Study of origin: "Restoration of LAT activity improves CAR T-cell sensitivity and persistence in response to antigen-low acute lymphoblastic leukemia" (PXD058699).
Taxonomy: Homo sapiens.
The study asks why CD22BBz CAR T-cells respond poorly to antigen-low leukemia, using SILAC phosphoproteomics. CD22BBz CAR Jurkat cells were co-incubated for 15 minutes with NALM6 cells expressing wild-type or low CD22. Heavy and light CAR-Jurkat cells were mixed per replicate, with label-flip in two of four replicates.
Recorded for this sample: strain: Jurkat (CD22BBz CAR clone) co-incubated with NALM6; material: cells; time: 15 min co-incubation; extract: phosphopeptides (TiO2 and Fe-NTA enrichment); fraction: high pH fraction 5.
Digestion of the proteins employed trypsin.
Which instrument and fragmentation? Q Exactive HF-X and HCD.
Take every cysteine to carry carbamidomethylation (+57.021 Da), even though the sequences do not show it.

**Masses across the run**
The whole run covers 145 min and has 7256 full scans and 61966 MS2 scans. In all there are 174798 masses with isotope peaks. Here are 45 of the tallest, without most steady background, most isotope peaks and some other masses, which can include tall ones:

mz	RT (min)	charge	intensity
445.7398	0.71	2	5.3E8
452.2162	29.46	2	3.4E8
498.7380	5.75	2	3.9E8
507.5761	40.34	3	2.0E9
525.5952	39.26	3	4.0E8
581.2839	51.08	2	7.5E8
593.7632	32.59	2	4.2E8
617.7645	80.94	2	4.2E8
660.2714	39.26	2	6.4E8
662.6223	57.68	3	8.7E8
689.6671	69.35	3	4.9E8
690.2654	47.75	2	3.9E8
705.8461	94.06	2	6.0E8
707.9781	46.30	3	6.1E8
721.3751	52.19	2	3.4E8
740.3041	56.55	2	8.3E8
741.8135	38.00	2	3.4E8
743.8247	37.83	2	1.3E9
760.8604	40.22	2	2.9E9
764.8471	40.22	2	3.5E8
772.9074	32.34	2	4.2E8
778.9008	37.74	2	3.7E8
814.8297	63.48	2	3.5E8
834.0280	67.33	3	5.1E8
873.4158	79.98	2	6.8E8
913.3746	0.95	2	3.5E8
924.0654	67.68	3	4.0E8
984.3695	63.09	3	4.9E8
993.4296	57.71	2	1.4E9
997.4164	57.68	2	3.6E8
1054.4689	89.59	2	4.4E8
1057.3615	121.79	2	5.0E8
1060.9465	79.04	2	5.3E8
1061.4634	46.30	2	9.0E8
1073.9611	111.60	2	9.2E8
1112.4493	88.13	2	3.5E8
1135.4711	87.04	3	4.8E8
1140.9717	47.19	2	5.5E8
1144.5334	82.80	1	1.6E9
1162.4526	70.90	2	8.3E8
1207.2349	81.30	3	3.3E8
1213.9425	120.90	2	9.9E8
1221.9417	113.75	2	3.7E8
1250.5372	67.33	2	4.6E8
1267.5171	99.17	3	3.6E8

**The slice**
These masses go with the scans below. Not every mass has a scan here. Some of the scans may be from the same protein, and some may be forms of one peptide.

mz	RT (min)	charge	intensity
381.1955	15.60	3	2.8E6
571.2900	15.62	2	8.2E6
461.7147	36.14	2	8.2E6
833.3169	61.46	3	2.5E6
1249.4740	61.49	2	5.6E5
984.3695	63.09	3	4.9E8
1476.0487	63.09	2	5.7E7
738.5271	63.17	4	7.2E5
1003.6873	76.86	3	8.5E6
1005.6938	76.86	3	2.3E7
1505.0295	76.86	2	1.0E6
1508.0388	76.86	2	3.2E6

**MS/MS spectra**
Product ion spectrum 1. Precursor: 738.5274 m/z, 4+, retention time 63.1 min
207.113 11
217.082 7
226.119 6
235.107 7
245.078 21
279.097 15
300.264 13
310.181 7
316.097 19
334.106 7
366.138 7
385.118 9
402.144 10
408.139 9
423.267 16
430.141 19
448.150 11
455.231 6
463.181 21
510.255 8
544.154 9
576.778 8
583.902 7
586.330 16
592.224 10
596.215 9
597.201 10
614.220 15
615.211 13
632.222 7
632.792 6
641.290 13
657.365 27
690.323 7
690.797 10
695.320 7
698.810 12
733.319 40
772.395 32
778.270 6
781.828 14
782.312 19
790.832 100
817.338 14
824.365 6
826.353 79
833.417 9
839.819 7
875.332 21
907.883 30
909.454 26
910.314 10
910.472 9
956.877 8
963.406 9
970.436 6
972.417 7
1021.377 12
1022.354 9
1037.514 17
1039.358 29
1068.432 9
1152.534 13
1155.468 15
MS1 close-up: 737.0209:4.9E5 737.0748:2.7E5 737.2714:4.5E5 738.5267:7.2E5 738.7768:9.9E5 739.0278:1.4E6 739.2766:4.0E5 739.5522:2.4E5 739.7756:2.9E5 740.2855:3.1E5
What each peak is:
mz,ion
310.181,y2
423.267,y3
586.330,y4
657.365,y5
772.395,y6
909.454,y7
455.231,y7++
1037.514,y8
1152.534,y9
576.778,y9++
641.290,y10++
698.810,y11++
782.312,y12++
839.819,y13++
875.332,y14++
583.902,y14+++
956.877,y15++
1021.377,y16++
334.106,b3
448.150,b4
910.314,b8
1039.358,b9
510.255,y8-H2O++
632.792,y10-NH3++
733.319,y12-H3PO4++
790.832,y13-H3PO4++
826.353,y14-H3PO4++
907.883,y15-H3PO4++
972.417,y16-H3PO4++
316.097,b3-H2O
430.141,b4-H2O
614.220,b6-H2O
615.211,b6-NH3
778.270,b7-NH3
1022.354,b9-NH3
207.113,int(YA-CO)
217.082,int(DE-CO)
235.107,int(YA)
245.078,int(DE)
279.097,int(YD)
408.139,int(YDE)
463.181,int(PSYD)
592.224,int(PSYDE)
Likeliest peptide: EGM(+15.99)NPSYDEYADS(+79.97)DEDQHDAYLER(+6.02) (secure)
From: FACT complex subunit SSRP1 (SSRP1, Q08945)

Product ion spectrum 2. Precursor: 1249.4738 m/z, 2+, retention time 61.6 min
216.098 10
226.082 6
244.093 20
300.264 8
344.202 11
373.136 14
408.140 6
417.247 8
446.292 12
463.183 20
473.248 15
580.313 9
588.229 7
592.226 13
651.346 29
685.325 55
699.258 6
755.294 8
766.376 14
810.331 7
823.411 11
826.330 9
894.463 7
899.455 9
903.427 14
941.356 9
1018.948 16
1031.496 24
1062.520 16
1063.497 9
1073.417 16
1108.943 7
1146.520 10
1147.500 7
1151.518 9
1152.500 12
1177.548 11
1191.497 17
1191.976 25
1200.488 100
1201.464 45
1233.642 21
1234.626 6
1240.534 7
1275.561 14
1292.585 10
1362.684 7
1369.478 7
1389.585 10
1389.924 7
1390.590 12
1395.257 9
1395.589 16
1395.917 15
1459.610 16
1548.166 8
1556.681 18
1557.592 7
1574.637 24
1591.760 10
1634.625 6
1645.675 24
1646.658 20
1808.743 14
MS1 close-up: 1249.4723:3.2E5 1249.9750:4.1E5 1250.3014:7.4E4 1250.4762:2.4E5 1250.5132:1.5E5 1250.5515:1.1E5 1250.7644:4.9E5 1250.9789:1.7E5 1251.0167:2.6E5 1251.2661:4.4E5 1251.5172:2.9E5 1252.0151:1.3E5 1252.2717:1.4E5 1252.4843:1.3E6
What each peak is:
mz,ion
417.247,y3
580.313,y4
651.346,y5
766.376,y6
903.427,y7
1031.496,y8
1146.520,y9
1275.561,y10
1390.590,y11
1557.592,y12
463.183,b4
592.226,b5
755.294,b6
826.330,b7
941.356,b8
1459.610,y12-H3PO4
1574.637,y13-H3PO4
1645.675,y14-H3PO4
1808.743,y15-H3PO4
1369.478,b12-H3PO4
1200.488,precursor-H3PO4++
216.098,int(DQ-CO)
244.093,int(DQ)
373.136,int(EDQ)
408.140,int(YDE)
Likeliest peptide: PSYDEYADS(+79.97)DEDQHDAYLER (secure)
From: FACT complex subunit SSRP1 (SSRP1, Q08945)

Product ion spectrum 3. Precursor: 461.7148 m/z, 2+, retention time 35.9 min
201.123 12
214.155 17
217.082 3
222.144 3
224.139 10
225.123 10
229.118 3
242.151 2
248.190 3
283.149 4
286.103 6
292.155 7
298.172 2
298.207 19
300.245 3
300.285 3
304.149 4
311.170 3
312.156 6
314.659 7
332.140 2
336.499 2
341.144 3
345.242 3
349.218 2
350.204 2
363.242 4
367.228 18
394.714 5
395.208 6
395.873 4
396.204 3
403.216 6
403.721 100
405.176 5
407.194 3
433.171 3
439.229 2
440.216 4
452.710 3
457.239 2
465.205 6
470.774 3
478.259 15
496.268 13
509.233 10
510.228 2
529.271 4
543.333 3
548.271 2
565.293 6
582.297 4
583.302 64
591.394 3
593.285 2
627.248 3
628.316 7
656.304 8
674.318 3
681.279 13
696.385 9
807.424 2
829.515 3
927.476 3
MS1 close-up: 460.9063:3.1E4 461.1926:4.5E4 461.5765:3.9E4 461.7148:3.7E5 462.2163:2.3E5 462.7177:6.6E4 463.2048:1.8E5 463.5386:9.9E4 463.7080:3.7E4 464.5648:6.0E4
What each peak is:
mz,ion
298.207,y2
465.205,y3
681.279,y5
341.144,y5++
242.151,b2
367.228,y3-H3PO4
496.268,y4-H3PO4
583.302,y5-H3PO4
292.155,y5-H3PO4++
332.140,y5-H2O++
696.385,y6-H3PO4
224.139,b2-H2O
225.123,b2-NH3
311.170,b3-H2O
312.156,b3-NH3
440.216,b4-H2O
674.318,b6-H3PO4
214.155,a2
452.710,precursor-H2O++
201.123,int(LS)
217.082,int(SE)
Likeliest peptide: QLSES(+79.97)FK(+4.03) (secure)
From: FACT complex subunit SSRP1 (SSRP1, Q08945)

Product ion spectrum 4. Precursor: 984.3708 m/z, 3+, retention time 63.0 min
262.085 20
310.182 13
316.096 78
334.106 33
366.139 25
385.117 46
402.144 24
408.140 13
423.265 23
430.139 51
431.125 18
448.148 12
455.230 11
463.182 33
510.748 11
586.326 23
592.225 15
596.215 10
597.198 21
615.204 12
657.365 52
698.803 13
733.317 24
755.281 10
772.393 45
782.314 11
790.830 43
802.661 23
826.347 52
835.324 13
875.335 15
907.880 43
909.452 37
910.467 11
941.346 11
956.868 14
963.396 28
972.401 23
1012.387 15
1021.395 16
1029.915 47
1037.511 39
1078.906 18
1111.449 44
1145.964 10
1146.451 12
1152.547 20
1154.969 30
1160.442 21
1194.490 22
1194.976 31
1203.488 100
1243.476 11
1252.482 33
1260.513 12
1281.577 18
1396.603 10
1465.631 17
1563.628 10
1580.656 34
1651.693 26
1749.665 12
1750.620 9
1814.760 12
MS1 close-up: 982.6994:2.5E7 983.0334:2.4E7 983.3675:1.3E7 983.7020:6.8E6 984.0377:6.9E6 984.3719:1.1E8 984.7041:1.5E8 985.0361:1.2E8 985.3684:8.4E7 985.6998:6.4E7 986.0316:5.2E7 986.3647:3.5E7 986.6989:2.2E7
The same neutral mass as scan 1, at another charge and at about the same time. Shared peaks include that scan's y7++, y8, y9, y11++, y12++, y14++, y15++ and y16++.
What each peak is:
mz,ion
310.182,y2
423.265,y3
586.326,y4
657.365,y5
772.393,y6
909.452,y7
455.230,y7++
1037.511,y8
1152.547,y9
1281.577,y10
1396.603,y11
698.803,y11++
1563.628,y12
782.314,y12++
1749.665,y14
875.335,y14++
956.868,y15++
1021.395,y16++
1078.906,y17++
1160.442,y18++
1252.482,y20++
334.106,b3
448.148,b4
510.748,y8-NH3++
1465.631,y12-H3PO4
733.317,y12-H3PO4++
1580.656,y13-H3PO4
790.830,y13-H3PO4++
1651.693,y14-H3PO4
826.347,y14-H3PO4++
1814.760,y15-H3PO4
907.880,y15-H3PO4++
972.401,y16-H3PO4++
1012.387,y16-H2O++
1029.915,y17-H3PO4++
1111.449,y18-H3PO4++
1154.969,y19-H3PO4++
1203.488,y20-H3PO4++
1243.476,y20-H2O++
1260.513,y21-H3PO4++
316.096,b3-H2O
430.139,b4-H2O
431.125,b4-NH3
615.204,b6-NH3
262.085,int(M(+15.99)N)
408.140,int(YDE)
463.182,int(PSYD)
592.225,int(PSYDE)
Likeliest peptide: EGM(+15.99)NPSYDEYADS(+79.97)DEDQHDAYLER(+6.02) (secure)
From: FACT complex subunit SSRP1 (SSRP1, Q08945)

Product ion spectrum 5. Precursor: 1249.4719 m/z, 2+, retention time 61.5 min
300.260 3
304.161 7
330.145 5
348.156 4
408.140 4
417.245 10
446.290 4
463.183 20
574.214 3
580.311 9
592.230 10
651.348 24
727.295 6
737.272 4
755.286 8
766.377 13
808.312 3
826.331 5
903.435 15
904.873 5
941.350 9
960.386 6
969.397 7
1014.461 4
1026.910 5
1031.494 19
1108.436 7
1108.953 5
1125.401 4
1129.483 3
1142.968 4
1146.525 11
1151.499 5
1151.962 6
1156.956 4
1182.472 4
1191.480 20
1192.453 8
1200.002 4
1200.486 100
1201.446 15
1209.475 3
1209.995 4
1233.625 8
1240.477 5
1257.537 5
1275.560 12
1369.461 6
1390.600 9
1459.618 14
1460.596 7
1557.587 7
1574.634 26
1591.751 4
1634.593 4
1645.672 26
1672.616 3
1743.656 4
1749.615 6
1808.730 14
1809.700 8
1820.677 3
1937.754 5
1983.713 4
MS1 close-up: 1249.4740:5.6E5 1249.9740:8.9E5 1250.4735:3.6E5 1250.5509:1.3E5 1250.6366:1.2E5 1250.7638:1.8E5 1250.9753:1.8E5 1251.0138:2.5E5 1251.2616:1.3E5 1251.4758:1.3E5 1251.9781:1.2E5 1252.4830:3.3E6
Same precursor as scan 2 and at about the same time. Shared peaks include that scan's y5, y6, y7, y8, y9, y10, y11 and y12.
What each peak is:
mz,ion
304.161,y2
417.245,y3
580.311,y4
651.348,y5
766.377,y6
903.435,y7
1031.494,y8
1146.525,y9
1275.560,y10
1390.600,y11
1557.587,y12
1672.616,y13
1743.656,y14
348.156,b3
463.183,b4
592.230,b5
755.286,b6
826.331,b7
941.350,b8
1014.461,y8-NH3
1129.483,y9-NH3
1257.537,y10-H2O
1459.618,y12-H3PO4
1574.634,y13-H3PO4
1645.672,y14-H3PO4
1808.730,y15-H3PO4
904.873,y15-H3PO4++
969.397,y16-H3PO4++
1026.910,y17-H3PO4++
1108.436,y18-H3PO4++
1151.962,y19-H3PO4++
330.145,b3-H2O
574.214,b5-H2O
737.272,b6-H2O
808.312,b7-H2O
1125.401,b10-H3PO4
1369.461,b12-H3PO4
1634.593,b14-H3PO4
1749.615,b15-H3PO4
1820.677,b16-H3PO4
1983.713,b17-H3PO4
727.295,a6
1200.486,precursor-H3PO4++
1240.477,precursor-H2O++
408.140,int(YDE)
Likeliest peptide: PSYDEYADS(+79.97)DEDQHDAYLER (secure)
From: FACT complex subunit SSRP1 (SSRP1, Q08945)

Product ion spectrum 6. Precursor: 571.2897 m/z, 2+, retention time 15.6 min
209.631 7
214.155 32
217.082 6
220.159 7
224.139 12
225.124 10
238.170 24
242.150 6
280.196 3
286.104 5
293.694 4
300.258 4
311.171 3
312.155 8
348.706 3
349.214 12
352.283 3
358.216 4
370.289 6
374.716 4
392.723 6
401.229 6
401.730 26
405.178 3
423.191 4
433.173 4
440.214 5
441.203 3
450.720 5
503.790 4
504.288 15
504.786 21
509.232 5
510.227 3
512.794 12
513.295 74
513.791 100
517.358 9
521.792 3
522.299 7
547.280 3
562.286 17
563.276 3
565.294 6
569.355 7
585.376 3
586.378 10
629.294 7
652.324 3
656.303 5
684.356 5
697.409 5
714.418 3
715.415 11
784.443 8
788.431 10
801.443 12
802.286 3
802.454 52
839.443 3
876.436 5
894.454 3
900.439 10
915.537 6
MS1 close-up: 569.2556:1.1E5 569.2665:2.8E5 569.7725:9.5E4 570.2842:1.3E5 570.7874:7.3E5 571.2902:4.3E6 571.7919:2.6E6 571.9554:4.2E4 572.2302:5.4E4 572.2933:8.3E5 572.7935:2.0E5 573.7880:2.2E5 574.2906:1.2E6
Against scan 3, this peptide measures about 219.15 Da heavier. The peaks in common include scan 3's b2. Moved by the same mass, divided by the ion's charge: scan 3's y2 to 517.358 (y4 here), y3 to 684.356 (y5 here), y5 to 900.439 (y7 here), y5++ to 450.720 (y7++ here).
What each peak is:
mz,ion
238.170,y2
370.289,y3
517.358,y4
684.356,y5
900.439,y7
450.720,y7++
242.150,b2
220.159,y2-H2O
352.283,y3-H2O
586.378,y5-H3PO4
293.694,y5-H3PO4++
715.415,y6-H3PO4
358.216,y6-H3PO4++
802.454,y7-H3PO4
401.730,y7-H3PO4++
915.537,y8-H3PO4
224.139,b2-H2O
225.124,b2-NH3
311.171,b3-H2O
312.155,b3-NH3
440.214,b4-H2O
441.203,b4-NH3
214.155,a2
522.299,precursor-H3PO4++
562.286,precursor-H2O++
217.082,int(SE)
280.196,int(FK(+4.03))
Likeliest peptide: QLSES(+79.97)FK(+4.03)SK(+4.03) (secure)
From: FACT complex subunit SSRP1 (SSRP1, Q08945)

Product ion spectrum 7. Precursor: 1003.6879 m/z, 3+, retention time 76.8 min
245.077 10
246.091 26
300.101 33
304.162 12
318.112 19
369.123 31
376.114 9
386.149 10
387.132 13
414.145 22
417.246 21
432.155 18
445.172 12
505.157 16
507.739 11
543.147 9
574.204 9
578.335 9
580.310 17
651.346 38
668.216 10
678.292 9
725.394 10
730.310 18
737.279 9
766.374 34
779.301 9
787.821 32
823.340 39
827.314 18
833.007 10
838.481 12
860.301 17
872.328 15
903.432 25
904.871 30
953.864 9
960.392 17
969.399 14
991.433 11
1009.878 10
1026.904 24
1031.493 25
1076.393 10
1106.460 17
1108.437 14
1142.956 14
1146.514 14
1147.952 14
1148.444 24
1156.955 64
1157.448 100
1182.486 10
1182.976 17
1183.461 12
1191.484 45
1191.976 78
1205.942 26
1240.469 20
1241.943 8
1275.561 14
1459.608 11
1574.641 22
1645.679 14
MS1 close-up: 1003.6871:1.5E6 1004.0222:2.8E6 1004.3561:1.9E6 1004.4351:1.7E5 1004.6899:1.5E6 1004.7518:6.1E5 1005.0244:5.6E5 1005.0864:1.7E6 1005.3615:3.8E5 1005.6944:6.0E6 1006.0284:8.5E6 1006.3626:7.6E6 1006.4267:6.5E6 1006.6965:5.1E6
Against scan 2, this peptide measures about 511.11 Da heavier. The peaks in common include scan 2's y3, y4, y5, y6, y7, y8, y9 and y10.
What each peak is:
mz,ion
304.162,y2
417.246,y3
580.310,y4
651.346,y5
766.374,y6
903.432,y7
1031.493,y8
1146.514,y9
1275.561,y10
779.301,y12++
872.328,y14++
953.864,y15++
318.112,b3
432.155,b4
507.739,y8-NH3++
1459.608,y12-H3PO4
730.310,y12-H3PO4++
1574.641,y13-H3PO4
787.821,y13-H3PO4++
1645.679,y14-H3PO4
823.340,y14-H3PO4++
904.871,y15-H3PO4++
969.399,y16-H3PO4++
1009.878,y16-NH3++
1026.904,y17-H3PO4++
1108.437,y18-H3PO4++
1240.469,y20-H3PO4++
300.101,b3-H2O
414.145,b4-H2O
245.077,int(DE)
246.091,int(MN)
543.147,int(PS(+79.97)YD)
Likeliest peptide: EGMNPS(+79.97)YDEYADS(+79.97)DEDQHDAYLER (secure)
From: FACT complex subunit SSRP1 (SSRP1, Q08945)

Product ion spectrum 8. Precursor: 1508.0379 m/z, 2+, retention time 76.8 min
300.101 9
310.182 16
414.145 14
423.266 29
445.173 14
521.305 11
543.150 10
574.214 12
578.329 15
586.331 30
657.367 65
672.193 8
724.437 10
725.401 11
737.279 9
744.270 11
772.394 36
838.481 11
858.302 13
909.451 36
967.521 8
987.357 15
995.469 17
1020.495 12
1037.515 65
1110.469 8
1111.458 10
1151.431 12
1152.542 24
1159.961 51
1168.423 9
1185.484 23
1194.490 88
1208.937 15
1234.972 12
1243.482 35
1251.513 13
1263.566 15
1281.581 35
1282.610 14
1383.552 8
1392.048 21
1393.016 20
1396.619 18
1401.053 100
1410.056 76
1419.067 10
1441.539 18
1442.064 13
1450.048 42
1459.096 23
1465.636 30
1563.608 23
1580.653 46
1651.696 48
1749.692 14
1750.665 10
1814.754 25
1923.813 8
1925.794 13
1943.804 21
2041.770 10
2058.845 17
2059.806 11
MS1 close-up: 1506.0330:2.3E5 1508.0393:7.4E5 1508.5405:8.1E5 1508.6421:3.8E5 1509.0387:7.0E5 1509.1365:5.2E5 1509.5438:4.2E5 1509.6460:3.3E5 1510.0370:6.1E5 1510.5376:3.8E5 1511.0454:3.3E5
Relative to scan 7, the neutral mass is about 6.02 Da heavier. Moved by the same mass: scan 7's y2 to 310.182, y3 to 423.266, y4 to 586.331, y5 to 657.367, y6 to 772.394.
What each peak is:
mz,ion
310.182,y2
423.266,y3
586.331,y4
657.367,y5
772.394,y6
909.451,y7
1037.515,y8
1152.542,y9
1281.581,y10
1396.619,y11
1563.608,y12
2041.770,y16
1020.495,y8-NH3
1263.566,y10-H2O
1465.636,y12-H3PO4
1580.653,y13-H3PO4
1651.696,y14-H3PO4
1814.754,y15-H3PO4
1943.804,y16-H3PO4
2058.845,y17-H3PO4
1111.458,y18-H3PO4++
1151.431,y18-H2O++
1243.482,y20-H3PO4++
300.101,b3-H2O
414.145,b4-H2O
1168.423,b10-H3PO4
543.150,int(PS(+79.97)YD)
672.193,int(PS(+79.97)YDE)
Likeliest peptide: EGMNPS(+79.97)YDEYADS(+79.97)DEDQHDAYLER(+6.02) (secure)
From: FACT complex subunit SSRP1 (SSRP1, Q08945)

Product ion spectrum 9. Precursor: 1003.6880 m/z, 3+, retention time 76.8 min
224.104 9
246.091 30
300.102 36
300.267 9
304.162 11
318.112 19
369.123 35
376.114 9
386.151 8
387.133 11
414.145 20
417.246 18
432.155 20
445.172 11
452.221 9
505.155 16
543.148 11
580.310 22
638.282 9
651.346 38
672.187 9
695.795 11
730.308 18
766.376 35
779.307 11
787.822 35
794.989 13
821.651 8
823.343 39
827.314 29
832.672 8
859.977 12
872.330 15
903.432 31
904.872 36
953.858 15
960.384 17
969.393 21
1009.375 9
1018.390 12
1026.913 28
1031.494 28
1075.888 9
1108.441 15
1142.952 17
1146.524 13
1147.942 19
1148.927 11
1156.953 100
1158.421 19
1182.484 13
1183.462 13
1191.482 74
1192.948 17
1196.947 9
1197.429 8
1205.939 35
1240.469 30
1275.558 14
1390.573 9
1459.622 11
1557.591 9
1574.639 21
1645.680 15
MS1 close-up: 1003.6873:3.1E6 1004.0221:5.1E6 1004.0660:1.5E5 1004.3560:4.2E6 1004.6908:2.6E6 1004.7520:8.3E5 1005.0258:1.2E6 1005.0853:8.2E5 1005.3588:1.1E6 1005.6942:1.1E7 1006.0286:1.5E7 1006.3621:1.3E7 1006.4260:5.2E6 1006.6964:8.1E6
The same precursor as scan 7 and at about the same time. Shared peaks include scan 7's y6, y7, y8, y9, y10, y12++, y14++ and y15++.
What each peak is:
mz,ion
304.162,y2
417.246,y3
580.310,y4
651.346,y5
766.376,y6
903.432,y7
452.221,y7++
1031.494,y8
1146.524,y9
1275.558,y10
638.282,y10++
1390.573,y11
695.795,y11++
1557.591,y12
779.307,y12++
872.330,y14++
953.858,y15++
1018.390,y16++
1075.888,y17++
318.112,b3
432.155,b4
1459.622,y12-H3PO4
730.308,y12-H3PO4++
1574.639,y13-H3PO4
787.822,y13-H3PO4++
1645.680,y14-H3PO4
823.343,y14-H3PO4++
904.872,y15-H3PO4++
969.393,y16-H3PO4++
1009.375,y16-H2O++
1026.913,y17-H3PO4++
1108.441,y18-H3PO4++
1148.927,y18-NH3++
1240.469,y20-H3PO4++
300.102,b3-H2O
414.145,b4-H2O
246.091,int(MN)
543.148,int(PS(+79.97)YD)
Likeliest peptide: EGMNPS(+79.97)YDEYADS(+79.97)DEDQHDAYLER (secure)
From: FACT complex subunit SSRP1 (SSRP1, Q08945)

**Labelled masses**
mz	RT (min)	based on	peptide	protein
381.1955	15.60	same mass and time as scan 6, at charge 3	QLSES(+79.97)FK(+4.03)SK(+4.03)	SSRP1
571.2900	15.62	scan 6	QLSES(+79.97)FK(+4.03)SK(+4.03)	SSRP1
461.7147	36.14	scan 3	QLSES(+79.97)FK(+4.03)	SSRP1
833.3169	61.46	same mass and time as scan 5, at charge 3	PSYDEYADS(+79.97)DEDQHDAYLER	SSRP1
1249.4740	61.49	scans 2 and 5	PSYDEYADS(+79.97)DEDQHDAYLER	SSRP1
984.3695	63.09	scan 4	EGM(+15.99)NPSYDEYADS(+79.97)DEDQHDAYLER(+6.02)	SSRP1
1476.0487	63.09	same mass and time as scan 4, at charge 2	EGM(+15.99)NPSYDEYADS(+79.97)DEDQHDAYLER(+6.02)	SSRP1
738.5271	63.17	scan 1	EGM(+15.99)NPSYDEYADS(+79.97)DEDQHDAYLER(+6.02)	SSRP1
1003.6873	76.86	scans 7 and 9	EGMNPS(+79.97)YDEYADS(+79.97)DEDQHDAYLER	SSRP1
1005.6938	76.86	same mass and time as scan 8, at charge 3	EGMNPS(+79.97)YDEYADS(+79.97)DEDQHDAYLER(+6.02)	SSRP1
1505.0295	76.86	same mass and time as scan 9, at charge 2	EGMNPS(+79.97)YDEYADS(+79.97)DEDQHDAYLER	SSRP1
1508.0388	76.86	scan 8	EGMNPS(+79.97)YDEYADS(+79.97)DEDQHDAYLER(+6.02)	SSRP1

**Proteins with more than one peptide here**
- Scans 1, 2, 3, 4, 5, 6, 7, 8 and 9: 4 peptides of FACT complex subunit SSRP1 (SSRP1, Q08945). These scans cover residues 432-455 and 655-663 of its 709 residues.